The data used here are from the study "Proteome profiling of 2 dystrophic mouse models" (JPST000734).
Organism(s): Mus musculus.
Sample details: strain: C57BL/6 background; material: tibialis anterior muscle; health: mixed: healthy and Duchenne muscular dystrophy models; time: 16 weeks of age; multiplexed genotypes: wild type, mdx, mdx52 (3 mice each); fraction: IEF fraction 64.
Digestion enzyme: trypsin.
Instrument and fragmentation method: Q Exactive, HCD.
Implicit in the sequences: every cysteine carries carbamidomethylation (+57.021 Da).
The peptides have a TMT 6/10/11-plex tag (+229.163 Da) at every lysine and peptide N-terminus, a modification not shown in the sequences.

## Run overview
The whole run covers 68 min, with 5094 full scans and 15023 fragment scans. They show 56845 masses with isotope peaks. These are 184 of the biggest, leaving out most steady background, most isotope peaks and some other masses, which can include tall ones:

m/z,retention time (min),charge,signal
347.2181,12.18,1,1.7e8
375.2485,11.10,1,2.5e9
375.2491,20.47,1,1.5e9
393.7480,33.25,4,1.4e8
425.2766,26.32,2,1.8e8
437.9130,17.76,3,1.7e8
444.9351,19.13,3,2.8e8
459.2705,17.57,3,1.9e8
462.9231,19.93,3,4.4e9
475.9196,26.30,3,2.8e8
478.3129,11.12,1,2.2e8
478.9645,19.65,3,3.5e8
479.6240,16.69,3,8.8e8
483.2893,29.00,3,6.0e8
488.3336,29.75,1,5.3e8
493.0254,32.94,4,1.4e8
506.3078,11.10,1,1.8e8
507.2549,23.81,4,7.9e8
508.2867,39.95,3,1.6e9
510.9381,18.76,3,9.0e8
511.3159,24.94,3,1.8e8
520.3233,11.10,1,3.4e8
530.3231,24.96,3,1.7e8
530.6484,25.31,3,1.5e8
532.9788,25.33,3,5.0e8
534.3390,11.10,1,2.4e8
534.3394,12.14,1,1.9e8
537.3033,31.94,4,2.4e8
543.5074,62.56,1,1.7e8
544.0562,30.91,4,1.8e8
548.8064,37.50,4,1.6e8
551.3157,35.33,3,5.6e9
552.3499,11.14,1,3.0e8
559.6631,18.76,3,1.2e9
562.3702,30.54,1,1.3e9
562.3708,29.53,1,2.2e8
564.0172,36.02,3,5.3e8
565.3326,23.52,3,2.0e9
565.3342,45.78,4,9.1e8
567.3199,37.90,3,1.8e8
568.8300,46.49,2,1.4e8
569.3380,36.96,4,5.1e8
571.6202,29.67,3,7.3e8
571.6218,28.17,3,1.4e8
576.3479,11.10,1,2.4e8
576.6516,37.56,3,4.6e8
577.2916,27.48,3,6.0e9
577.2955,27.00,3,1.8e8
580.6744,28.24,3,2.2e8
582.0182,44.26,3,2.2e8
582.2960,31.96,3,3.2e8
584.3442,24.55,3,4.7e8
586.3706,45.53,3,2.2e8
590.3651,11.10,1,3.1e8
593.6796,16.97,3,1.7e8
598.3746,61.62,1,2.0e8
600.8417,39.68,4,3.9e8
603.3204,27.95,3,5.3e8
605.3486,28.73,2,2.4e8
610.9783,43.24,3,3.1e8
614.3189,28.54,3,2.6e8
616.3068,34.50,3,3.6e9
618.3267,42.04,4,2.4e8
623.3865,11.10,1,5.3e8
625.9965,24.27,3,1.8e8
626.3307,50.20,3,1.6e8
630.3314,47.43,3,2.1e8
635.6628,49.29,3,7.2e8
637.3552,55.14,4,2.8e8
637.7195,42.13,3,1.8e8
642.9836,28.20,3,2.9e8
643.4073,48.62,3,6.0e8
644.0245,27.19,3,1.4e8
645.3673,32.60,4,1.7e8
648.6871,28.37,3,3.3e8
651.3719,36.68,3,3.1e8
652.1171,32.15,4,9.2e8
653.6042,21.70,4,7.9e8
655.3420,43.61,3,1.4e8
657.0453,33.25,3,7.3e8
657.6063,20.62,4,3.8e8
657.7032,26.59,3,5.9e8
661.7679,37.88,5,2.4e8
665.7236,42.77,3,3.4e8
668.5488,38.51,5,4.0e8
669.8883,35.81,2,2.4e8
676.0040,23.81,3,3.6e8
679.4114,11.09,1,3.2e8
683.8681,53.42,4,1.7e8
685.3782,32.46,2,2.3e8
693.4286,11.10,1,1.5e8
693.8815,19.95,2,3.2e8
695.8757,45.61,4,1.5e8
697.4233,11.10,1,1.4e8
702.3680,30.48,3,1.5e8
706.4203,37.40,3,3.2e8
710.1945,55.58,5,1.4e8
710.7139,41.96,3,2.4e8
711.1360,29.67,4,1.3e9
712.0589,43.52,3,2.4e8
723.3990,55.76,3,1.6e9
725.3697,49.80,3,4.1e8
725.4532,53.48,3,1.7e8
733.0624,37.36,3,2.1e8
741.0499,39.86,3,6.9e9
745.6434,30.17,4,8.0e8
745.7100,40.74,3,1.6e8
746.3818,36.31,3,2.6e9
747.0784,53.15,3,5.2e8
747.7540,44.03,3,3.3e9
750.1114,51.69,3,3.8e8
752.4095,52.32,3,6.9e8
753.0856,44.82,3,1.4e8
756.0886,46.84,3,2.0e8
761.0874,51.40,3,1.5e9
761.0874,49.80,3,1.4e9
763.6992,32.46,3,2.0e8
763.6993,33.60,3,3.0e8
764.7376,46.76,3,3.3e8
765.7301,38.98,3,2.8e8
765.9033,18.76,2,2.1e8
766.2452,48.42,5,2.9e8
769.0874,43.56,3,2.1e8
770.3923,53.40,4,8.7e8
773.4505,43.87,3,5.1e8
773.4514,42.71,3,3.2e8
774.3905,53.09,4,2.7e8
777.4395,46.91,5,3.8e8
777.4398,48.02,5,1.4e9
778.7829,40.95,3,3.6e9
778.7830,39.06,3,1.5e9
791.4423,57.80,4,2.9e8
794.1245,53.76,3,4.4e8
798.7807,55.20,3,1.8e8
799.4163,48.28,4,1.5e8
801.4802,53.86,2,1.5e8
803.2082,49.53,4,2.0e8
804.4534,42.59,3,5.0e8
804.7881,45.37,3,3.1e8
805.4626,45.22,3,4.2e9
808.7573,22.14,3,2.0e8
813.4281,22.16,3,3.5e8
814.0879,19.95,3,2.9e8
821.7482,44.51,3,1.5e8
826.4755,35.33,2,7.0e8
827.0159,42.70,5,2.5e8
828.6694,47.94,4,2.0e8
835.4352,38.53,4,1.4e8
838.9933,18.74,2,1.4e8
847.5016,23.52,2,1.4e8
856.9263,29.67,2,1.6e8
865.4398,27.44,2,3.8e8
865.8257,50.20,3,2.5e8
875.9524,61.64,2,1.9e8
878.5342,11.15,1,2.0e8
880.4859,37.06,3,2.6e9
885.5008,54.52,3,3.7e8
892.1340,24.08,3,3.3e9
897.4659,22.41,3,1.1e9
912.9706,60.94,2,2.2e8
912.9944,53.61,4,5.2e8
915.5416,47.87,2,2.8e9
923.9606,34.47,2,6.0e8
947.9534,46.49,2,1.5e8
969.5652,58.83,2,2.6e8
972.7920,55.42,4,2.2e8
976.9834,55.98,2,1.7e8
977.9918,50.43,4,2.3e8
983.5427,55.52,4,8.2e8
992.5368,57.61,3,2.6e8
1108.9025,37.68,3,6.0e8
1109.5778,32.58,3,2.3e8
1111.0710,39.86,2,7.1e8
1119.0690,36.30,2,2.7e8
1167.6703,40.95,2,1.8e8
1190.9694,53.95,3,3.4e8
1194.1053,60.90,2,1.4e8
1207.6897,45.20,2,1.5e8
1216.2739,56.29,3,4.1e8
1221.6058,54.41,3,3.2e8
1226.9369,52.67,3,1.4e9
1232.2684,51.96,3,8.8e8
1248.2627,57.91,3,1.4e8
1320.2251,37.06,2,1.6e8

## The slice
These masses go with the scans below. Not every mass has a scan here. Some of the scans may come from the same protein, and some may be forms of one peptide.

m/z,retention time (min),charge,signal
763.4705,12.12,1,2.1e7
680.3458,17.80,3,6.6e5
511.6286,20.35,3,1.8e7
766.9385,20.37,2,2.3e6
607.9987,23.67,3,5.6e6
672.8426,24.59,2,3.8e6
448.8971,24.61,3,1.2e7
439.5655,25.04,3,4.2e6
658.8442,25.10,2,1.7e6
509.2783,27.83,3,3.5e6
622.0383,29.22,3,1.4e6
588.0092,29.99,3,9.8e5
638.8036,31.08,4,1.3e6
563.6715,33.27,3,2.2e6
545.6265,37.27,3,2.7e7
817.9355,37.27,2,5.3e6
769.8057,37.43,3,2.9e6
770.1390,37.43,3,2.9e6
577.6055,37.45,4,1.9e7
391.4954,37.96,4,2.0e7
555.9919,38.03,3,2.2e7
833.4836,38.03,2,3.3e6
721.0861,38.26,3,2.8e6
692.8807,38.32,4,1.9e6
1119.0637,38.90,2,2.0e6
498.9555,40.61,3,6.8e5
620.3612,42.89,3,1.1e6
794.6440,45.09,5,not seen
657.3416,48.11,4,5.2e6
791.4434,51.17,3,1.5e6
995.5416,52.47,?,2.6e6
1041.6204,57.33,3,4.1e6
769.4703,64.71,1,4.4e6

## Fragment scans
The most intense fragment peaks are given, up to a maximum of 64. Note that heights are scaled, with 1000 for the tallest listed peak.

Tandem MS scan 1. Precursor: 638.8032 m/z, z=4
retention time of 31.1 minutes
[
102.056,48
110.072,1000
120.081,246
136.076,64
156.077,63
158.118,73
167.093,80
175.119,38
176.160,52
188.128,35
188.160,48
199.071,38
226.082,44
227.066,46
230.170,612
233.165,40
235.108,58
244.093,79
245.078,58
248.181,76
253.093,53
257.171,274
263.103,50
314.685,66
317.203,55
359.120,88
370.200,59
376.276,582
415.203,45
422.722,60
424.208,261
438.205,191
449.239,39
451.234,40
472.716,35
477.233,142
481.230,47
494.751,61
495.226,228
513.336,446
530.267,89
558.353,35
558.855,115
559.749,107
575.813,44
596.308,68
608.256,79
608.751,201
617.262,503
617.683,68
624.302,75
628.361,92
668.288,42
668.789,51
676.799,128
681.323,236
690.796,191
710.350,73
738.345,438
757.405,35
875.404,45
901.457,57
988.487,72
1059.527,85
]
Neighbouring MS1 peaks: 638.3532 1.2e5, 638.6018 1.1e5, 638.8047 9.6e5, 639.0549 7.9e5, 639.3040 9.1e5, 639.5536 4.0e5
Putative peptide: SCFGGHNEDFIASGSEDHK
Confidence in the match: 0.99
Protein: WD repeat-containing protein 26 (Wdr26, Q8C6G8)
Ions assigned: y1 = 376.28; y2 = 513.34; y2(2+) = 257.17; y3 = 628.36; y3(2+) = 314.69; y4 = 757.41; y5(2+) = 422.72; y6 = 901.46; y6(2+) = 451.23; y7 = 988.49; y7(2+) = 494.75; y8 = 1059.53; y8(2+) = 530.27; b1 = 317.20; b2 = 477.23; b3 = 624.30; b4 = 681.32; b5 = 738.35; b6 = 875.40; b6(2+) = 438.21; b7(2+) = 495.23; b8(2+) = 559.75; b9(2+) = 617.26; b10(2+) = 690.80; y4-H2O(2+) = 370.20; b9-H2O(2+) = 608.26; b9-NH3(2+) = 608.75; a2 = 449.24; a3 = 596.31; a5 = 710.35; int NE-H2O = 226.08; int ED-H2O = 227.07; int DF-CO = 235.11; int NE = 244.09; int ED = 245.08; int DH = 253.09; int DF = 263.10; int NED = 359.12; Imm-E = 102.06; Imm-H = 110.07; Imm-F = 120.08; intact tag = 230.17

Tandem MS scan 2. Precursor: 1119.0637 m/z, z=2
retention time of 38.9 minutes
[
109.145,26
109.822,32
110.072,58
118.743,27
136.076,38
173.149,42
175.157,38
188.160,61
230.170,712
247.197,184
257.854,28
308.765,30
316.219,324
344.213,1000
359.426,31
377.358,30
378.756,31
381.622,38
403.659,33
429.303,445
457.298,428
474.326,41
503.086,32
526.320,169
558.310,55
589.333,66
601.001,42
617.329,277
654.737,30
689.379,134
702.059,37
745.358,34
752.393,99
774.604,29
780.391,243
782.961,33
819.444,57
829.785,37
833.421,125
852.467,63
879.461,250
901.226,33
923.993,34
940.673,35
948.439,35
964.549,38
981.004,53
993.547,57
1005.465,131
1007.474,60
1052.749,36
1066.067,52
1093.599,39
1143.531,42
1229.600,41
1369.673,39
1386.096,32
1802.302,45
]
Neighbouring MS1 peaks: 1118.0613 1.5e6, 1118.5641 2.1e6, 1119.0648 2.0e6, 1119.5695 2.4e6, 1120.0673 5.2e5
Putative peptide: none found

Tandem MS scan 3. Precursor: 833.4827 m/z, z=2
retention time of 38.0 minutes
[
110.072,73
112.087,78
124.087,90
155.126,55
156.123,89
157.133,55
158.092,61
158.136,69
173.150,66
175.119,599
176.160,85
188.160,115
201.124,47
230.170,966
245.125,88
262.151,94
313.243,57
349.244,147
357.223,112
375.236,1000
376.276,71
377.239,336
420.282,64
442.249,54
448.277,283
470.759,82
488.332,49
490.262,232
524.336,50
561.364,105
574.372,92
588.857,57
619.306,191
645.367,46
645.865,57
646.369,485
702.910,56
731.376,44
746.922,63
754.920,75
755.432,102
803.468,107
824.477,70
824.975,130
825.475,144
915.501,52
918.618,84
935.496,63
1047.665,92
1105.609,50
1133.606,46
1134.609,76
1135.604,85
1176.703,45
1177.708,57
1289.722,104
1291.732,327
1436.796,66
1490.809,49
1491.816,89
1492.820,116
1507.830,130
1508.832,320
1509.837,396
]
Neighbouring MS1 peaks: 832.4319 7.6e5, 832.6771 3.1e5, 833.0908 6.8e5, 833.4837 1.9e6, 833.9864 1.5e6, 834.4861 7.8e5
Putative peptide: FALKEEDISR
Confidence in the match: 0.99
Protein: Mitochondrial fission regulator 1-like (Mtfr1l, Q9CWE0)
Ions assigned: y1 = 175.12; y2 = 262.15; y3 = 375.24; y4 = 490.26; y5 = 619.31; y7 = 1105.61; y9 = 1289.72; y9(2+) = 645.37; b1 = 377.24; b2 = 448.28; b3 = 561.36; b4 = 918.62; b5 = 1047.67; b5(2+) = 524.34; b6 = 1176.70; b6(2+) = 588.86; b7 = 1291.73; b7(2+) = 646.37; b8(2+) = 702.91; y1-NH3 = 158.09; y2-NH3 = 245.13; y3-H2O = 357.22; a1 = 349.24; a2 = 420.28; precursor-H2O(2+) = 824.48; precursor-NH3(2+) = 824.98; int IS = 201.12; int KEED = 731.38; Imm-R-NH3 = 112.09; intact tag = 230.17; y9(2+) 13C = 645.87; precursor-NH3(2+) 13C = 825.48; b6 13C = 1177.71

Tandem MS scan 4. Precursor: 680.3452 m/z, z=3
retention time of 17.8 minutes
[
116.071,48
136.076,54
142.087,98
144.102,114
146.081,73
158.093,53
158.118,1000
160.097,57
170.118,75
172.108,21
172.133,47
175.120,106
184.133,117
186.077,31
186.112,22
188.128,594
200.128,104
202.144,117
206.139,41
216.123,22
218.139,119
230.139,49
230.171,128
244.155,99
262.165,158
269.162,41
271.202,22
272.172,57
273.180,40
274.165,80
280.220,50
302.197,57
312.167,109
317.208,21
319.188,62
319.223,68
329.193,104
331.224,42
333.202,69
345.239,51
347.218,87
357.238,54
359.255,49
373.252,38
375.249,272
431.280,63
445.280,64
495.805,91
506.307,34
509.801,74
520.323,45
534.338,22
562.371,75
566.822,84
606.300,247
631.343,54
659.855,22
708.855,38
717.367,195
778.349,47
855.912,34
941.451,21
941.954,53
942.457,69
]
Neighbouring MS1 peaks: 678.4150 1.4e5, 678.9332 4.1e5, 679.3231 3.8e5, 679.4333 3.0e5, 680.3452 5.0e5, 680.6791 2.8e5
Putative peptide: KASGSENEGDYNPGR
Confidence in the match: 0.99
Protein: DNA topoisomerase 2-beta (Top2b, Q64511)
Ions assigned: y1 = 175.12; y3 = 329.19; y5 = 606.30; y7 = 778.35; b3(2+) = 373.25; b5(2+) = 445.28; b6(2+) = 509.80; b7(2+) = 566.82; b8(2+) = 631.34; b9(2+) = 659.86; b10(2+) = 717.37; y1-NH3 = 158.09; y3-NH3 = 312.17; b10-NH3(2+) = 708.86; Imm-Y = 136.08; intact tag = 230.17

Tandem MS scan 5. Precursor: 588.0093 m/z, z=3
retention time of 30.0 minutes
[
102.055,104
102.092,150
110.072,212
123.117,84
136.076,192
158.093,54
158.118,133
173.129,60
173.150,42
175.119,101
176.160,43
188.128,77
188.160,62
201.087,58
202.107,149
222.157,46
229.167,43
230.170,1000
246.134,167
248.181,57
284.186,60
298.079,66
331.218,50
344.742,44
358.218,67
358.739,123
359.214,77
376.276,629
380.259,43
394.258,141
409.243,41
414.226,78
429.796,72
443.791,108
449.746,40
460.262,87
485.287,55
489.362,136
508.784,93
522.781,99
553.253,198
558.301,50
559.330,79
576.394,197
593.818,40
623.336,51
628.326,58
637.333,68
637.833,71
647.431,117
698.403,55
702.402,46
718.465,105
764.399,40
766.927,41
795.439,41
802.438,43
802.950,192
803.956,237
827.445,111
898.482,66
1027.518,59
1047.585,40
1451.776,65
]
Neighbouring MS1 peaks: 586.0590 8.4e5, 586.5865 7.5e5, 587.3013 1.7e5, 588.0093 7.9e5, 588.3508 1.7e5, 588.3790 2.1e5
Putative peptide: ETVREAEAASIK
Confidence in the match: 0.99
Protein: Vinculin (Vcl, Q64727)
Ions assigned: y1 = 376.28; y2 = 489.36; y3 = 576.39; y4 = 647.43; y5 = 718.47; y8 = 1047.59; y11(2+) = 702.40; b1 = 359.21; b2 = 460.26; b3 = 559.33; b4(2+) = 358.22; b7(2+) = 522.78; b8(2+) = 558.30; b9(2+) = 593.82; b10(2+) = 637.33; b4-NH3 = 698.40; b5-NH3 = 827.45; b5-NH3(2+) = 414.23; b6-NH3 = 898.48; b6-NH3(2+) = 449.75; b7-NH3 = 1027.52; b10-H2O(2+) = 628.33; a1 = 331.22; Imm-E = 102.06; intact tag = 230.17; b10(2+) 13C = 637.83

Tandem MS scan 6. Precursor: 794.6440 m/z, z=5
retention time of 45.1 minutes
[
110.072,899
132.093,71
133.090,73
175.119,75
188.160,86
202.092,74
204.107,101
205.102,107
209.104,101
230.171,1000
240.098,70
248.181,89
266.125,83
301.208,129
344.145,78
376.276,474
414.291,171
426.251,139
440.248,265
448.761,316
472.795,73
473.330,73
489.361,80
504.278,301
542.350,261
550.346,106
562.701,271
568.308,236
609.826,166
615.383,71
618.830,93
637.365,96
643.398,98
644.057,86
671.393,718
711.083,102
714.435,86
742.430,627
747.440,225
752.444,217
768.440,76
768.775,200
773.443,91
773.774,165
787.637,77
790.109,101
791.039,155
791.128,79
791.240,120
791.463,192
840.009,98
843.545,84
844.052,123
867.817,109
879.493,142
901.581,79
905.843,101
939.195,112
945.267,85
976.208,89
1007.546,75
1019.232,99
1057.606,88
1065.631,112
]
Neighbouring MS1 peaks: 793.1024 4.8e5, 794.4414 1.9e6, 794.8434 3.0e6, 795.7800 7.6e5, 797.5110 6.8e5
Putative peptide: ALQEAHQQTLDDLQAEEDKVN(+0.98)SLSKLK
Confidence in the match: 0.55
Runners-up: ALQEAHQQTLDDLQ(+0.98)AEEDKVNSLSKLK [0.25]; ALQEAHQQTLDDLQAEEDKVNSLSKLK at M+1 [0.10]
A deamidated peptide is hard to tell from a heavier isotope of the unmodified one.
Protein: Myosin-3 (Myh3, P13541)
Ions assigned for the leading candidate: y1 = 376.28; y2 = 489.36; b1 = 301.21; b2 = 414.29; b3 = 542.35; b4 = 671.39; b5 = 742.43; b6 = 879.49; b6(2+) = 440.25; b7 = 1007.55; b7(2+) = 504.28; b8(2+) = 568.31; b9(2+) = 618.83; y9-H2O(2+) = 844.05; y10-H2O(2+) = 901.58; b9-H2O(2+) = 609.83; a4 = 643.40; a5 = 714.44; precursor-H2O(5+) = 791.04; precursor-NH3(5+) = 791.24; int AH = 209.10; int HQ = 266.13; int LDD = 344.15; Imm-H = 110.07; intact tag = 230.17

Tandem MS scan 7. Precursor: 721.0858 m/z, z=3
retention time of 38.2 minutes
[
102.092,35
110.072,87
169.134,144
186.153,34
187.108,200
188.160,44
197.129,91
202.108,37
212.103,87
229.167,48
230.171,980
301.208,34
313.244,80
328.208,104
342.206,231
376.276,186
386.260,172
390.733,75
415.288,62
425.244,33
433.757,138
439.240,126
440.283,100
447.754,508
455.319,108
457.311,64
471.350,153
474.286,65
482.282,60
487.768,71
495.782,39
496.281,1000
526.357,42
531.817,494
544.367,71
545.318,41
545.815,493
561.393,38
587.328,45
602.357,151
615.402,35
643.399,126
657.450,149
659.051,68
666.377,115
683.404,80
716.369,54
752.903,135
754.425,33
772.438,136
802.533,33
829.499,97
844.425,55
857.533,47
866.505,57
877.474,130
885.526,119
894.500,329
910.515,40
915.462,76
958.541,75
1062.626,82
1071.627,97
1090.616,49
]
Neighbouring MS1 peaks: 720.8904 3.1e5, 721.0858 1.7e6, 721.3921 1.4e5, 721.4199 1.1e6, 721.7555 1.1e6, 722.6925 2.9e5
Putative peptide: ARPEPNPVIEGDLKPA
Confidence in the match: 0.99
Protein: NADH dehydrogenase [ubiquinone] 1 alpha subcomplex subunit 8 (Ndufa8, Q9DCJ5)
Ions assigned: y2 = 187.11; y3 = 544.37; y4 = 657.45; y6 = 829.50; y7 = 958.54; y8 = 1071.63; b1 = 301.21; b2 = 457.31; b4 = 683.40; b4(2+) = 342.21; b5(2+) = 390.73; b6 = 894.50; b6(2+) = 447.75; b7(2+) = 496.28; b8 = 1090.62; b8(2+) = 545.82; b9(2+) = 602.36; b12(2+) = 752.90; y3-H2O = 526.36; b2-NH3 = 440.28; b4-NH3 = 666.38; b6-NH3 = 877.47; b6-NH3(2+) = 439.24; b7-NH3(2+) = 487.77; a6 = 866.51; a8 = 1062.63; int PV-CO = 169.13; int PV = 197.13; int PN = 212.10; int KP = 455.32; int LK = 471.35; int GDLK = 643.40; intact tag = 230.17

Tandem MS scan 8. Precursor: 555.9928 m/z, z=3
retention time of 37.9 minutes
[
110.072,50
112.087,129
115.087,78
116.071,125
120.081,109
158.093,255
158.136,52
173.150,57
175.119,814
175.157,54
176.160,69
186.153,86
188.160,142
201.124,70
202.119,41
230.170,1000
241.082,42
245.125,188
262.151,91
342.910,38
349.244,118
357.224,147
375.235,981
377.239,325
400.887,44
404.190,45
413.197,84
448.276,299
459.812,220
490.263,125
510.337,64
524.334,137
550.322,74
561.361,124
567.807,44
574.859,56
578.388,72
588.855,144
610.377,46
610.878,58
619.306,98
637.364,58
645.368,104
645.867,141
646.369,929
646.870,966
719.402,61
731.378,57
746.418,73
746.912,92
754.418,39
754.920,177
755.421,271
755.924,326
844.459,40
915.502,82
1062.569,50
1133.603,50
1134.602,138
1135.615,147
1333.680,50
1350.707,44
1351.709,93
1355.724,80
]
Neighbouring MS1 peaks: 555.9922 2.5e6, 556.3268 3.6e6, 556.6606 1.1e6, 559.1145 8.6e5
Same neutral mass as scan 3, at another charge and at about the same time. Recurring here: that scan's b6(2+), b7(2+), y1, y2, y3, y4, y5 and y9(2+).
Putative peptide: FALKEEDISR
Confidence in the match: 0.99
Protein: Mitochondrial fission regulator 1-like (Mtfr1l, Q9CWE0)
Ions assigned: y1 = 175.12; y2 = 262.15; y3 = 375.24; y4 = 490.26; y5 = 619.31; y9(2+) = 645.37; b1 = 377.24; b2 = 448.28; b3 = 561.36; b4(2+) = 459.81; b5(2+) = 524.33; b6(2+) = 588.86; b7(2+) = 646.37; y1-NH3 = 158.09; y2-NH3 = 245.13; y3-H2O = 357.22; b7-H2O(2+) = 637.36; a1 = 349.24; precursor-NH3(3+) = 550.32; int IS = 201.12; int KEED = 731.38; Imm-R-NH3 = 112.09; Imm-F = 120.08; intact tag = 230.17; y9(2+) 13C = 645.87; b7(2+) 13C = 646.87

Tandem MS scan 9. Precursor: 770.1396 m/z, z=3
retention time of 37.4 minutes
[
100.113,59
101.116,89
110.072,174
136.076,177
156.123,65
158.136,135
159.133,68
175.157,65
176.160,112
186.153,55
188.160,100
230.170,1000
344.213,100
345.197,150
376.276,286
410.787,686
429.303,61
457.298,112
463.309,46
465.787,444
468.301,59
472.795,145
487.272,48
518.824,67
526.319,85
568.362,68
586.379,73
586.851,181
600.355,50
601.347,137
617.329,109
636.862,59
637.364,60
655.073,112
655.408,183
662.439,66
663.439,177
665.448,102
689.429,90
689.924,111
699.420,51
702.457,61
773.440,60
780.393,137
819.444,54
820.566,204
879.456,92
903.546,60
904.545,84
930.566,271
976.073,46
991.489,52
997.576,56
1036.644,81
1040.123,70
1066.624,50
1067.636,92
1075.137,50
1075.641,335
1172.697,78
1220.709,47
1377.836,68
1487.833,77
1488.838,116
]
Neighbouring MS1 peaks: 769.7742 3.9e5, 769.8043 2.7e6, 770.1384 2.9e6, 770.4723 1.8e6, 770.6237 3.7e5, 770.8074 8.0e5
Putative peptide: DKLDLEVTDSKK at M+1
Confidence in the match: 0.98
Protein: General vesicular transport factor p115 (Uso1, Q9Z1Z0)
Ions assigned: y1 = 376.28; y3 = 820.57; y3(2+) = 410.79; y4(2+) = 468.30; y5 = 1036.64; y5(2+) = 518.82; y6(2+) = 568.36; y8 = 1377.84; y8(2+) = 689.43; y11(3+) = 655.07; b1 = 345.20; b2 = 702.46; b4 = 930.57; b4(2+) = 465.79; b6 = 1172.70; b6(2+) = 586.85; b9 = 1487.83; int KLD = 586.38; intact tag = 230.17; y11(3+) 13C = 655.41; b9 13C = 1488.84

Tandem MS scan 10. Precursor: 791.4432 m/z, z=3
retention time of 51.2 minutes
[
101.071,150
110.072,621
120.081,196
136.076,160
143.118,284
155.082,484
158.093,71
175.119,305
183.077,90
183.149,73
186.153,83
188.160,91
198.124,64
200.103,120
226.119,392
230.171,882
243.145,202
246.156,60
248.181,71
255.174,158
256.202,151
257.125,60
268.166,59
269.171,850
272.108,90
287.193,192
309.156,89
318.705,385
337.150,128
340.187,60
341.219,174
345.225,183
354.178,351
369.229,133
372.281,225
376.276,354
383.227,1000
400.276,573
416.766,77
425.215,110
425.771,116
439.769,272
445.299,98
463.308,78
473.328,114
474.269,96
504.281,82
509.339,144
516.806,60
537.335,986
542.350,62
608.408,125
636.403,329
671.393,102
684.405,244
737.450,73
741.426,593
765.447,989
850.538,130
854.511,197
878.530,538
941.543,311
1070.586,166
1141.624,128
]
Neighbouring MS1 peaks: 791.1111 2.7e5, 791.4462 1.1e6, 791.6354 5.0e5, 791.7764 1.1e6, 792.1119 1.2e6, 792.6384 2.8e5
Putative peptide: GIHVEIPGAQAESLGPLQ(+0.98)VAR
Confidence in the match: 0.99
Protein: Electron transfer flavoprotein subunit beta (Etfb, Q9DCW4)
Ions assigned: y1 = 175.12; y2 = 246.16; y3 = 345.23; y4 = 474.27; y6 = 684.41; y7 = 741.43; y8 = 854.51; y9 = 941.54; y10 = 1070.59; y11 = 1141.62; b1 = 287.19; b2 = 400.28; b3 = 537.34; b3(2+) = 269.17; b4 = 636.40; b4(2+) = 318.71; b5 = 765.45; b5(2+) = 383.23; b6 = 878.53; b6(2+) = 439.77; b8(2+) = 516.81; y1-NH3 = 158.09; a2 = 372.28; a3 = 509.34; a4 = 608.41; a5 = 737.45; a6 = 850.54; int PG = 155.08; int AQ = 200.10; int PGA = 226.12; int GAQ = 257.13; int IPG = 268.17; int EIP = 340.19; int PGAQ = 354.18; int PGAQA = 425.22; Imm-Q = 101.07; Imm-H = 110.07; intact tag = 230.17

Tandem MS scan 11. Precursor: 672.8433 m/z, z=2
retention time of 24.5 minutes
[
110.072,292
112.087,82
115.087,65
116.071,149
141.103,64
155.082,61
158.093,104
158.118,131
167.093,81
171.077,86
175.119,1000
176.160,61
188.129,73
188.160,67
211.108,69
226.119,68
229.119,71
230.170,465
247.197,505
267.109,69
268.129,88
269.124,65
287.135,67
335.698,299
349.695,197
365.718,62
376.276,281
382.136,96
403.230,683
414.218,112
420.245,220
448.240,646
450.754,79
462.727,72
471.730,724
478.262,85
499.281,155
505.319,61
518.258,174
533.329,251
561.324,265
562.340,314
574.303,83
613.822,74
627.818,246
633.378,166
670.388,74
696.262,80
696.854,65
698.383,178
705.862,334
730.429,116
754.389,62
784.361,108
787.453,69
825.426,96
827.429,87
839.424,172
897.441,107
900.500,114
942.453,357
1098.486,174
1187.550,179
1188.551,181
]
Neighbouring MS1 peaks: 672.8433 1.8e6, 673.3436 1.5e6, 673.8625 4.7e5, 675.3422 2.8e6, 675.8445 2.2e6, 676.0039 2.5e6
Putative peptide: W(+31.99)IHEDVER
Confidence in the match: 0.90
Protein: Calumenin (Calu, O35887)
Ions assigned: y1 = 175.12; y3 = 403.23; y4 = 518.26; y6 = 784.36; y7 = 897.44; b1 = 448.24; b2 = 561.32; b3 = 698.38; b4 = 827.43; b4(2+) = 414.22; b5 = 942.45; b5(2+) = 471.73; y1-NH3 = 158.09; y2-NH3 = 287.14; b5-H2O(2+) = 462.73; a1 = 420.25; a2 = 533.33; a3 = 670.39; int VE-H2O = 211.11; int VE = 229.12; int HE = 267.11; int HED = 382.14; Imm-H = 110.07; Imm-R-NH3 = 112.09; intact tag = 230.17

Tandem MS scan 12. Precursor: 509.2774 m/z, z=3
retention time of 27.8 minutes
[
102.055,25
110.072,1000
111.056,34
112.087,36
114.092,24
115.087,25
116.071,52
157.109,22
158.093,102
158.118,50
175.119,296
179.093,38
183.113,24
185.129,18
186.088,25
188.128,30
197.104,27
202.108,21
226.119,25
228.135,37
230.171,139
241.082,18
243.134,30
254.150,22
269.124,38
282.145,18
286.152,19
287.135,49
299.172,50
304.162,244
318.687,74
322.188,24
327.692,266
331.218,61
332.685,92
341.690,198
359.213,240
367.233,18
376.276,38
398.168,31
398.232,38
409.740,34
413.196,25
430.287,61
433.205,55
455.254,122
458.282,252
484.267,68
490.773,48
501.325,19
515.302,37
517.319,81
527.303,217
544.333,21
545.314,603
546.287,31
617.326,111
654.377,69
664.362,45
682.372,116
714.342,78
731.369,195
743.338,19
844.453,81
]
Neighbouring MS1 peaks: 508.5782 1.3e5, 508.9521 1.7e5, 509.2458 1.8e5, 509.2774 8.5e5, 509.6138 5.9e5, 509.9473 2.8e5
Putative peptide: EVSHLNALEER
Confidence in the match: 0.99
Protein: DNA polymerase delta catalytic subunit (Pold1, P52431)
Ions assigned: y1 = 175.12; y2 = 304.16; y3 = 433.21; y4 = 546.29; y5 = 617.33; y6 = 731.37; y7 = 844.45; b1 = 359.21; b2 = 458.28; b3 = 545.31; b4 = 682.37; b4(2+) = 341.69; b5(2+) = 398.23; b6(2+) = 455.25; b7(2+) = 490.77; y1-H2O = 157.11; y1-NH3 = 158.09; y2-H2O = 286.15; y2-NH3 = 287.14; y6-NH3 = 714.34; b3-H2O = 527.30; b4-H2O = 664.36; b4-H2O(2+) = 332.69; a1 = 331.22; a2 = 430.29; a3 = 517.32; a4 = 654.38; int AL = 185.13; int NA = 186.09; int LN = 228.14; int LE = 243.13; int LNA = 299.17; Imm-E = 102.06; Imm-H = 110.07; Imm-R-NH3 = 112.09; intact tag = 230.17

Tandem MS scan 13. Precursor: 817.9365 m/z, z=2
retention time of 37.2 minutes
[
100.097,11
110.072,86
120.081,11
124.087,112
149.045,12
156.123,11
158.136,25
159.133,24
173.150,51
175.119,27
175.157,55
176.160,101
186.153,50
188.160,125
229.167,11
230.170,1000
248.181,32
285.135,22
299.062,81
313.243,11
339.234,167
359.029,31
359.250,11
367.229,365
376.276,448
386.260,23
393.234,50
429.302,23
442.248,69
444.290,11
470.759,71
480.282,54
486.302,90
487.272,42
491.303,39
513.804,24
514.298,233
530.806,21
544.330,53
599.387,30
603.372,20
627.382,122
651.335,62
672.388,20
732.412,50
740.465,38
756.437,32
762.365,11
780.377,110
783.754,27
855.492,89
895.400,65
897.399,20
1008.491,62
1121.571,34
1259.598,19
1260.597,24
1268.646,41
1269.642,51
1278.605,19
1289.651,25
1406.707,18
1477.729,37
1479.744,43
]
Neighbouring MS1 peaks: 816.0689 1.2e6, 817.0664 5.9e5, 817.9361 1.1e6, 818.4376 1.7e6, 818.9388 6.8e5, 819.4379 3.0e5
Putative peptide: HFILDECDK
Confidence in the match: 0.99
Protein: Spliceosome RNA helicase Ddx39b (Ddx39b, Q9Z1N5)
Ions assigned: y1 = 376.28; y2 = 491.30; y3 = 651.34; y4 = 780.38; y5 = 895.40; y6 = 1008.49; y7 = 1121.57; y8 = 1268.65; b1 = 367.23; b2 = 514.30; b3 = 627.38; b4 = 740.47; b5 = 855.49; b8 = 1259.60; y1-NH3 = 359.25; y4-H2O = 762.37; a1 = 339.23; a2 = 486.30; a3 = 599.39; Imm-H = 110.07; Imm-F = 120.08; intact tag = 230.17; b8 13C = 1260.60; y8 13C = 1269.64

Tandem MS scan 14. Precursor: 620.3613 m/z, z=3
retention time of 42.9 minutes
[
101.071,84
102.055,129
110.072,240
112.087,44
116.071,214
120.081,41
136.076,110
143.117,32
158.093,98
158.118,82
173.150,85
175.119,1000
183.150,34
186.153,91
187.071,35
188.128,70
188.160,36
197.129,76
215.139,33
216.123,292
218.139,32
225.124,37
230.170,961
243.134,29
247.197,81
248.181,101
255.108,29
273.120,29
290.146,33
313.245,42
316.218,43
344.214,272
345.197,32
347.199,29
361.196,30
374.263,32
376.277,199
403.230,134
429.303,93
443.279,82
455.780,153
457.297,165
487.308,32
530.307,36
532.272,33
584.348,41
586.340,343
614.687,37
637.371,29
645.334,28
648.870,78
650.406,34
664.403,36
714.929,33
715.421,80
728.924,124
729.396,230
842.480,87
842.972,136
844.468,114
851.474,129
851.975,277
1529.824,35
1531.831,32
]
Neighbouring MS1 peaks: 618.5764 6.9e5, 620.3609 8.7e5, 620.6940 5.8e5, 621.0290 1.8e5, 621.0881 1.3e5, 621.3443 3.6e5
Putative peptide: NLEE(+14.02)LQKEIDR
Confidence in the match: 0.90
Protein: Laminin subunit alpha-2 (Lama2, Q60675)
Ions assigned: y1 = 175.12; y2 = 290.15; y3 = 403.23; y4 = 532.27; y8(2+) = 637.37; b1 = 344.21; b2 = 457.30; b3 = 586.34; b4 = 729.40; b5 = 842.48; b7(2+) = 664.40; b8(2+) = 728.92; b10(2+) = 842.97; y1-NH3 = 158.09; y2-NH3 = 273.12; a1 = 316.22; a2 = 429.30; precursor-NH3(3+) = 614.69; int KEID = 715.42; Imm-Q = 101.07; Imm-E = 102.06; Imm-R-NH3 = 112.09; intact tag = 230.17

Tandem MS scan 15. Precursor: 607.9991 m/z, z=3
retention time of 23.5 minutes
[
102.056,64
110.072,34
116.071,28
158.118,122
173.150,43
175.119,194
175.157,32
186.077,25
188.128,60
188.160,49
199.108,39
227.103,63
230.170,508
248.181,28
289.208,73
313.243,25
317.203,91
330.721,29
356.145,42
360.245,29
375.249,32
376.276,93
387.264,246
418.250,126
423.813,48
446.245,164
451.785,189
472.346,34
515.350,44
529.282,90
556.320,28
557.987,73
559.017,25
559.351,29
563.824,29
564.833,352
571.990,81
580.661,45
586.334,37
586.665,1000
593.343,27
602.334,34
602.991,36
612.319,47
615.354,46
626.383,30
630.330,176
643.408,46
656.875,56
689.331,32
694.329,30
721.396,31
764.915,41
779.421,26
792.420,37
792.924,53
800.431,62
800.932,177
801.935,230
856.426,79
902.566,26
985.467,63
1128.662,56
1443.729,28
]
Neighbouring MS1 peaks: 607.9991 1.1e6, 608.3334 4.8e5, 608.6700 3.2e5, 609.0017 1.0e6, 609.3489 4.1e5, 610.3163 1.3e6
Putative peptide: SEM(+15.99)TPEELQKR
Confidence in the match: 0.99
Protein: Small nuclear ribonucleoprotein Sm D2 (Snrpd2, P62317)
Ions assigned: y1 = 175.12; y3(2+) = 330.72; y4(2+) = 387.26; y5 = 902.57; y5(2+) = 451.79; y7 = 1128.66; y7(2+) = 564.83; y8(2+) = 615.35; b1 = 317.20; b2 = 446.25; b4 = 694.33; y2-NH3 = 515.35; y3-NH3 = 643.41; y7-NH3(2+) = 556.32; b3-CH4SO = 529.28; b4-CH4SO = 630.33; b6-CH4SO = 856.43; b7-CH4SO = 985.47; a1 = 289.21; a2 = 418.25; precursor-CH4SO(3+) = 586.67; int PEE = 356.15; Imm-E = 102.06; intact tag = 230.17

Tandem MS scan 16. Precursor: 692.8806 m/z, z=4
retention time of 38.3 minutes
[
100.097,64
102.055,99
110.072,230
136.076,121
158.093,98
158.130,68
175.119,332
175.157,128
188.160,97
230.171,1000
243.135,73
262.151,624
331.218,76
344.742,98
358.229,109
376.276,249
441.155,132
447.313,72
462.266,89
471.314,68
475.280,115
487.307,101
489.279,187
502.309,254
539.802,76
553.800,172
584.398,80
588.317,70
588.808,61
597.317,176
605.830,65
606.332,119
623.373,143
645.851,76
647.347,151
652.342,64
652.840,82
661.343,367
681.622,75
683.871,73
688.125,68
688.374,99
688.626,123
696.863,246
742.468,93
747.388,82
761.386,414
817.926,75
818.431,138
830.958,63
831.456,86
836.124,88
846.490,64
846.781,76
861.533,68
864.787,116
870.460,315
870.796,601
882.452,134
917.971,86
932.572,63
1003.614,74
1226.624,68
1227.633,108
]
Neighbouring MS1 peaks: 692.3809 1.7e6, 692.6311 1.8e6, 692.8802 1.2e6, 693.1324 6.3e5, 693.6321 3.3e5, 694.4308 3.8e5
Putative peptide: TKCEESQAELEAALKESR at M+2
Confidence in the match: 0.99
Protein: Myosin-3 (Myh3, P13541)
Ions assigned: y1 = 175.12; y2 = 262.15; y5 = 861.53; y6 = 932.57; y7 = 1003.61; y7(2+) = 502.31; y9(2+) = 623.37; y13(2+) = 830.96; b1 = 331.22; b2(2+) = 344.74; b4(2+) = 489.28; b5(2+) = 553.80; b6(2+) = 597.32; b7(2+) = 661.34; b8(2+) = 696.86; b9(2+) = 761.39; b10(2+) = 817.93; b11(2+) = 882.45; b12(2+) = 917.97; y1-NH3 = 158.09; b6-H2O(2+) = 588.32; b6-NH3(2+) = 588.81; b7-H2O(2+) = 652.34; precursor-NH3(4+) = 688.13; int EL = 243.14; int KE = 487.31; Imm-E = 102.06; intact tag = 230.17; b7-H2O(2+) 13C = 652.84; precursor-NH3(4+) 13C = 688.37; precursor-NH3(4+) 13C2 = 688.63; b10(2+) 13C = 818.43; y13(2+) 13C = 831.46

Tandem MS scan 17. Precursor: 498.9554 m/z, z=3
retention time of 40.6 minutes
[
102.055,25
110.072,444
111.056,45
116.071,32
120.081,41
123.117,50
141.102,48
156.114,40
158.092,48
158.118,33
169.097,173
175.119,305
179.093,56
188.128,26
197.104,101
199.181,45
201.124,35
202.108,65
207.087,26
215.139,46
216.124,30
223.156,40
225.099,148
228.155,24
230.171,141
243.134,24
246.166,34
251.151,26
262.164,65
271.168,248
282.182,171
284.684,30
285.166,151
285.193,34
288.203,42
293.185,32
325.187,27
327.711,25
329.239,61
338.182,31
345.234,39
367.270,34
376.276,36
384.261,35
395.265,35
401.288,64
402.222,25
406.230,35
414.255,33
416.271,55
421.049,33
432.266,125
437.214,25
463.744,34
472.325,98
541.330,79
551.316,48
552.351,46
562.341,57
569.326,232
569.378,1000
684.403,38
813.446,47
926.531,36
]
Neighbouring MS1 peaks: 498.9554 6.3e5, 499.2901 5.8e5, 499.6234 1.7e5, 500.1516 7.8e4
Putative peptide: VSH(+15.99)IEDPALIR
Confidence in the match: 0.55
Protein: NADH dehydrogenase [ubiquinone] 1 beta subcomplex subunit 4 (Ndufb4, Q9CQC7), if the peptide is right
Ions assigned: y1 = 175.12; y2 = 288.20; y3 = 401.29; y4 = 472.33; y5 = 569.38; y5(2+) = 285.19; y6 = 684.40; y7 = 813.45; y8 = 926.53; b1 = 329.24; b2 = 416.27; b3 = 569.33; b3(2+) = 285.17; b5(2+) = 406.23; b6(2+) = 463.74; y1-NH3 = 158.09; y3-NH3 = 384.26; y4-NH3(2+) = 228.16; y5-NH3 = 552.35; b3-H2O = 551.32; a3 = 541.33; int PA-CO = 141.10; int PA = 169.10; int IE-CO = 215.14; int IE = 243.13; int PAL = 282.18; int PALI = 395.27; Imm-E = 102.06; Imm-H = 110.07; intact tag = 230.17

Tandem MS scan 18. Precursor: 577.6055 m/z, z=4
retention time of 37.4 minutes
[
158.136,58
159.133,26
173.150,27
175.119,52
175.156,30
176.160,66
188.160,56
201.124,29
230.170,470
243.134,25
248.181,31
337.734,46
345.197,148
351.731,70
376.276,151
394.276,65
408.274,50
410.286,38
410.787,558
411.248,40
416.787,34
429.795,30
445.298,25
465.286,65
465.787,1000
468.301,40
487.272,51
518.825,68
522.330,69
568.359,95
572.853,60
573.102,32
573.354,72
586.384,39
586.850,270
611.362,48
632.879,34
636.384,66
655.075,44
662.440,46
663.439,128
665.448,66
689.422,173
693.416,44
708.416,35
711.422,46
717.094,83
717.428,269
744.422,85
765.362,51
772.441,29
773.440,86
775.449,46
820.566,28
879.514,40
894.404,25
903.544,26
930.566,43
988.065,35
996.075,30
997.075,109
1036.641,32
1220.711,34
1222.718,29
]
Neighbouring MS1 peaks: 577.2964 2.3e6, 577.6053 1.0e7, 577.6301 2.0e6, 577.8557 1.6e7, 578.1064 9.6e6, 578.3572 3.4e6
Putative peptide: DKLDLEVTDSKK
Confidence in the match: 0.99
Protein: General vesicular transport factor p115 (Uso1, Q9Z1Z0)
Ions assigned: y1 = 376.28; y3 = 820.57; y3(2+) = 410.79; y4(2+) = 468.30; y5 = 1036.64; y5(2+) = 518.83; y6(2+) = 568.36; y7(2+) = 632.88; y8(2+) = 689.42; y11(3+) = 655.08; b1 = 345.20; b2(2+) = 351.73; b3(2+) = 408.27; b4 = 930.57; b4(2+) = 465.79; b5(2+) = 522.33; b6(2+) = 586.85; b7(2+) = 636.38; b9(2+) = 744.42; precursor-H2O(4+) = 573.10; precursor-NH3(4+) = 573.35; int VT = 201.12; int LE = 243.13; int SK = 445.30; intact tag = 230.17
Probably mixed in: QEYDEAGPSIVHR, charge 3, m/z 577.30; its peaks: y1 = 175.12; y3 = 411.25; b2 = 487.27; y5 = 611.36; y6 = 708.42; b4 = 765.36; b5 = 894.40

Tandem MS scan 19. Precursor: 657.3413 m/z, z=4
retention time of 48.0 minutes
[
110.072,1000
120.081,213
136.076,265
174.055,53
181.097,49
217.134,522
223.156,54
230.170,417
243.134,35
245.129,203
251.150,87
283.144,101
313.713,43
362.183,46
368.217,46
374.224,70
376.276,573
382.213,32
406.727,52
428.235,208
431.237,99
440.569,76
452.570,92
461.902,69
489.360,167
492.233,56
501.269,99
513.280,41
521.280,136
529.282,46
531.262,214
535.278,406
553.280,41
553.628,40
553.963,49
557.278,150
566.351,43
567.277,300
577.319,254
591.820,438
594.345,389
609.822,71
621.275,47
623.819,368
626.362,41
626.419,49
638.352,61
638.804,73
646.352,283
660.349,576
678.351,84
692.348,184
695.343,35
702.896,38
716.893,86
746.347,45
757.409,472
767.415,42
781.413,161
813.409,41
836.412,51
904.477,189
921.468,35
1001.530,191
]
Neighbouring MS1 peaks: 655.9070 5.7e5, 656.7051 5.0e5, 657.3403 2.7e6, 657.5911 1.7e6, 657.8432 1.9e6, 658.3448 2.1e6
Putative peptide: M(+15.99)DEVRQELHLEPFYW(+31.99)K
Confidence in the match: 0.90
Protein: Laminin subunit alpha-2 (Lama2, Q60675)
Ions assigned: y1 = 376.28; y2 = 594.35; y3 = 757.41; y4 = 904.48; y5 = 1001.53; y5(2+) = 501.27; b2 = 492.23; b3 = 621.28; b7(2+) = 567.28; b8(2+) = 623.82; b9(2+) = 692.35; b9(3+) = 461.90; b11(2+) = 813.41; y2-NH3 = 577.32; y6-NH3(2+) = 557.28; b2-CH4SO = 428.24; int PF-CO = 217.13; int LH-CO = 223.16; int EL = 243.13; int PF = 245.13; int LH = 251.15; int EVRQ = 513.28; Imm-H = 110.07; Imm-F = 120.08; Imm-Y = 136.08; intact tag = 230.17

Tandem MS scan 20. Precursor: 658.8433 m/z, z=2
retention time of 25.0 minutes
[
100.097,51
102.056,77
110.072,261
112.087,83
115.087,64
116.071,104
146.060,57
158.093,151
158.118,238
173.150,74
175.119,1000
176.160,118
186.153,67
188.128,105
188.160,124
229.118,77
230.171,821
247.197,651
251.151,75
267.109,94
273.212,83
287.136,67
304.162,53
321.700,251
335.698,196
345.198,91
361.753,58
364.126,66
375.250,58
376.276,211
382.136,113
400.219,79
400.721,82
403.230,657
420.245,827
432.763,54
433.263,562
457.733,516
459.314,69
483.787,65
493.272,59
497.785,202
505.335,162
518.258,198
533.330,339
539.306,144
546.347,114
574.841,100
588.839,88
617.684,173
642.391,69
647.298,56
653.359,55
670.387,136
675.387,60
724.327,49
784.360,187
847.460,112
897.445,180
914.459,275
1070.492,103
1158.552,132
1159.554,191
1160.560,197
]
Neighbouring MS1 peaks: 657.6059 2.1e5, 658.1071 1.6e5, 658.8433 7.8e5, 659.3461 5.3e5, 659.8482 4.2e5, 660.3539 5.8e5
Against scan 11, this peptide measures about 28.00 Da lighter. Shared peaks include that scan's y1, y3, y4, y6 and y7. Moved by the same mass, divided by the ion's charge: that scan's b1 to 420.25, b2 to 533.33, b3 to 670.39, b4(2+) to 400.22, b5 to 914.46.
Putative peptide: W(+3.99)IHEDVER
Confidence in the match: 0.90
Protein: Calumenin (Calu, O35887)
Ions assigned: y1 = 175.12; y2 = 304.16; y3 = 403.23; y4 = 518.26; y5 = 647.30; y6 = 784.36; y7 = 897.45; b1 = 420.25; b2 = 533.33; b3 = 670.39; b4(2+) = 400.22; b5 = 914.46; b5(2+) = 457.73; y1-NH3 = 158.09; y2-NH3 = 287.14; a2 = 505.34; a3 = 642.39; int VE = 229.12; int IH = 251.15; int HE = 267.11; int HED-H2O = 364.13; int HED = 382.14; Imm-E = 102.06; Imm-H = 110.07; Imm-R-NH3 = 112.09; intact tag = 230.17; b4(2+) 13C = 400.72

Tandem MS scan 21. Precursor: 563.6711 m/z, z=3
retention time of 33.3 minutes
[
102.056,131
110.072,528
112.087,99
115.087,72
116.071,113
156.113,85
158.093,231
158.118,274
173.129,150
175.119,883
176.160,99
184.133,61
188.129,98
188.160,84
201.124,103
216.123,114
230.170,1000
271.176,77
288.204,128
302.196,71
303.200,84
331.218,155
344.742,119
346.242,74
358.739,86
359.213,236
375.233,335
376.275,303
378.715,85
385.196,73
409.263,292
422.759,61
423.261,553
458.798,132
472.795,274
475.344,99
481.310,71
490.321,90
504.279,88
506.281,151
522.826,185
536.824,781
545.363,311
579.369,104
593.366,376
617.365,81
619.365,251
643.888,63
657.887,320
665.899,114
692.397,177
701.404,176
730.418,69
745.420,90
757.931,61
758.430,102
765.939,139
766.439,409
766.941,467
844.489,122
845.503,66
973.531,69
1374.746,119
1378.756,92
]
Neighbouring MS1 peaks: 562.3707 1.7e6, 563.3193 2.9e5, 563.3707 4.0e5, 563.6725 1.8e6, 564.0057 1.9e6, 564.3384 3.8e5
Putative peptide: EKEVQLESLR
Confidence in the match: 0.99
Protein: Centrosomal protein of 85 kDa (Cep85, Q8BMK0)
Ions assigned: y1 = 175.12; y2 = 288.20; y3 = 375.23; y4 = 504.28; y5 = 617.37; y6 = 745.42; y7 = 844.49; y8 = 973.53; y9(2+) = 665.90; b1 = 359.21; b2(2+) = 358.74; b3(2+) = 423.26; b4(2+) = 472.80; b5(2+) = 536.82; b6(2+) = 593.37; b7(2+) = 657.89; b8(2+) = 701.40; y1-NH3 = 158.09; y2-NH3 = 271.18; b8-H2O(2+) = 692.40; a1 = 331.22; int SL-CO = 173.13; int SL = 201.12; Imm-E = 102.06; Imm-R-NH3 = 112.09; intact tag = 230.17

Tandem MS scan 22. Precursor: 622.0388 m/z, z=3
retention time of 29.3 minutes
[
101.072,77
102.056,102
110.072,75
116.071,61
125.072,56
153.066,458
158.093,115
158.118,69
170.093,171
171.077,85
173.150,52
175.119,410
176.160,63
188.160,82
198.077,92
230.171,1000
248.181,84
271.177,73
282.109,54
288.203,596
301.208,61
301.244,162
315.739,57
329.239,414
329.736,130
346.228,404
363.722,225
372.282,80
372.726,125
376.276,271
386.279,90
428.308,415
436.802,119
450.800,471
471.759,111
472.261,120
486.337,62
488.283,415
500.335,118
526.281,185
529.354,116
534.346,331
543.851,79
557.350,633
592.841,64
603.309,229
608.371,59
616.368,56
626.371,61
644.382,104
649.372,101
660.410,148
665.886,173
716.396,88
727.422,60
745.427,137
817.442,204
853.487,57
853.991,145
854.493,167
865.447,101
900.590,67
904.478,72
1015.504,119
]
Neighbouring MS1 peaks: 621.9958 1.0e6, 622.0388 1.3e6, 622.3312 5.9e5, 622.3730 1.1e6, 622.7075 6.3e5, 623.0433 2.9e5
Putative peptide: AKIEVSEDGTK
Confidence in the match: 0.99
Protein: Glia-derived nexin (Serpine2, Q07235)
Ions assigned: y1 = 376.28; y3 = 534.35; y4 = 649.37; y6 = 865.45; b1 = 301.21; b2(2+) = 329.74; b3(2+) = 386.28; b4 = 900.59; b4(2+) = 450.80; b5(2+) = 500.34; b6(2+) = 543.85; b7(2+) = 608.37; b8(2+) = 665.89; precursor-NH3(3+) = 616.37; Imm-E = 102.06; intact tag = 230.17

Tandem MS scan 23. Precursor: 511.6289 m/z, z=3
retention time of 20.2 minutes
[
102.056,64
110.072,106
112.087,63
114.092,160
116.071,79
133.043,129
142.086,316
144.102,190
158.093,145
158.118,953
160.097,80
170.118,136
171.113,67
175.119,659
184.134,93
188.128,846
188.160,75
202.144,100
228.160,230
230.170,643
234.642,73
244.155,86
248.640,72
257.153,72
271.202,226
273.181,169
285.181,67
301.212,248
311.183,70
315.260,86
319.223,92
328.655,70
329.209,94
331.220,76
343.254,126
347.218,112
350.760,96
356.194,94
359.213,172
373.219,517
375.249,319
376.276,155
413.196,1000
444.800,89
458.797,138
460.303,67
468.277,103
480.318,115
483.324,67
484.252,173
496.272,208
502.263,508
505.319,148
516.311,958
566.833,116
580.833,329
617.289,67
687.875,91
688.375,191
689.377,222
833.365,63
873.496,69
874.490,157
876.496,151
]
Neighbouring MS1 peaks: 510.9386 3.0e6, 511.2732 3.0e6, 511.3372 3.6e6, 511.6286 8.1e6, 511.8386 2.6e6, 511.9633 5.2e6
Putative peptide: LKSEDEPTR
Confidence in the match: 0.99
Protein: Transportin-1 (Tnpo1, Q8BFY9) (or a close relative)
Ions assigned: y1 = 175.12; y3 = 373.22; y4 = 502.26; y5 = 617.29; y7 = 833.37; b1 = 343.25; b2(2+) = 350.76; b4(2+) = 458.80; b5(2+) = 516.31; b6(2+) = 580.83; y1-NH3 = 158.09; y3-NH3 = 356.19; y4-H2O = 484.25; a1 = 315.26; Imm-E = 102.06; Imm-R-NH3 = 112.09; intact tag = 230.17

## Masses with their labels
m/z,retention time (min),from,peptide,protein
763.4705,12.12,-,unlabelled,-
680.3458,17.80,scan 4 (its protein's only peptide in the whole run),KASGSENEGDYNPGR,Top2b (rests on one peptide)
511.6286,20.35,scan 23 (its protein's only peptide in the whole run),LKSEDEPTR,Tnpo1 (or a close relative) (rests on one peptide)
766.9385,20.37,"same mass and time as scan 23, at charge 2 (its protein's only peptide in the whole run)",LKSEDEPTR,Tnpo1 (or a close relative) (rests on one peptide)
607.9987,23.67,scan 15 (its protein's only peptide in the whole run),SEM(+15.99)TPEELQKR,Snrpd2 (rests on one peptide)
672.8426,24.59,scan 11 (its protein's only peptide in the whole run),W(+31.99)IHEDVER,Calu (rests on one peptide)
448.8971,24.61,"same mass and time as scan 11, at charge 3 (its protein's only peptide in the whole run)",W(+31.99)IHEDVER,Calu (rests on one peptide)
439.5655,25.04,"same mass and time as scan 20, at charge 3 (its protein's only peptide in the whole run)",W(+3.99)IHEDVER,Calu (rests on one peptide)
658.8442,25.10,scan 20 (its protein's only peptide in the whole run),W(+3.99)IHEDVER,Calu (rests on one peptide)
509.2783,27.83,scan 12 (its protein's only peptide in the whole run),EVSHLNALEER,Pold1 (rests on one peptide)
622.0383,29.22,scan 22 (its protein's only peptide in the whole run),AKIEVSEDGTK,Serpine2 (rests on one peptide)
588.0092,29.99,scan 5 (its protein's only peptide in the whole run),ETVREAEAASIK,Vcl (rests on one peptide)
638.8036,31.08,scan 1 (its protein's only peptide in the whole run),SCFGGHNEDFIASGSEDHK,Wdr26 (rests on one peptide)
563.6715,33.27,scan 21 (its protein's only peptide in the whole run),EKEVQLESLR,Cep85 (rests on one peptide)
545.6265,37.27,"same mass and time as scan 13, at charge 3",HFILDECDK,Ddx39b
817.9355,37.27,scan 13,HFILDECDK,Ddx39b
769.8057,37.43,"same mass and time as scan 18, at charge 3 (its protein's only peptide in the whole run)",DKLDLEVTDSKK,Uso1 (rests on one peptide)
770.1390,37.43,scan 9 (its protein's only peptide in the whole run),DKLDLEVTDSKK at M+1,Uso1 (rests on one peptide)
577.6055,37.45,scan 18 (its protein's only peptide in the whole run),DKLDLEVTDSKK,Uso1 (rests on one peptide)
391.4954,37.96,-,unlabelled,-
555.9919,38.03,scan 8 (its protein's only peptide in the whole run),FALKEEDISR,Mtfr1l (rests on one peptide)
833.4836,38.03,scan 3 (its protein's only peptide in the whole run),FALKEEDISR,Mtfr1l (rests on one peptide)
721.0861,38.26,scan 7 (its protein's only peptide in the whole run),ARPEPNPVIEGDLKPA,Ndufa8 (rests on one peptide)
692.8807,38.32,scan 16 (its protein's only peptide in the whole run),TKCEESQAELEAALKESR at M+2,Myh3 (rests on one peptide)
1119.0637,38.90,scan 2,unlabelled,-
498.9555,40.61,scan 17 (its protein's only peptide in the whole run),VSH(+15.99)IEDPALIR (uncertain),"Ndufb4, if the peptide is right (rests on one peptide)"
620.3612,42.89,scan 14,NLEE(+14.02)LQKEIDR,Lama2
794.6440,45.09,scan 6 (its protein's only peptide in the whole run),ALQEAHQQTLDDLQAEEDKVN(+0.98)SLSKLK (uncertain),Myh3 (rests on one peptide)
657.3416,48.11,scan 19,M(+15.99)DEVRQELHLEPFYW(+31.99)K,Lama2
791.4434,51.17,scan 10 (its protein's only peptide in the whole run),GIHVEIPGAQAESLGPLQ(+0.98)VAR,Etfb (rests on one peptide)
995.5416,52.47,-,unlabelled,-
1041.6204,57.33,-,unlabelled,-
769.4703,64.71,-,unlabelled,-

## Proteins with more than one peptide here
- Scans 6 and 16: 2 peptides of Myosin-3 (Myh3, P13541). These scans cover residues 999-1025 and 1459-1476 of its 1940 residues.
- Scans 14 and 19: 2 peptides of Laminin subunit alpha-2 (Lama2, Q60675). These scans cover residues 1217-1232 and 1709-1719 of its 3118 residues.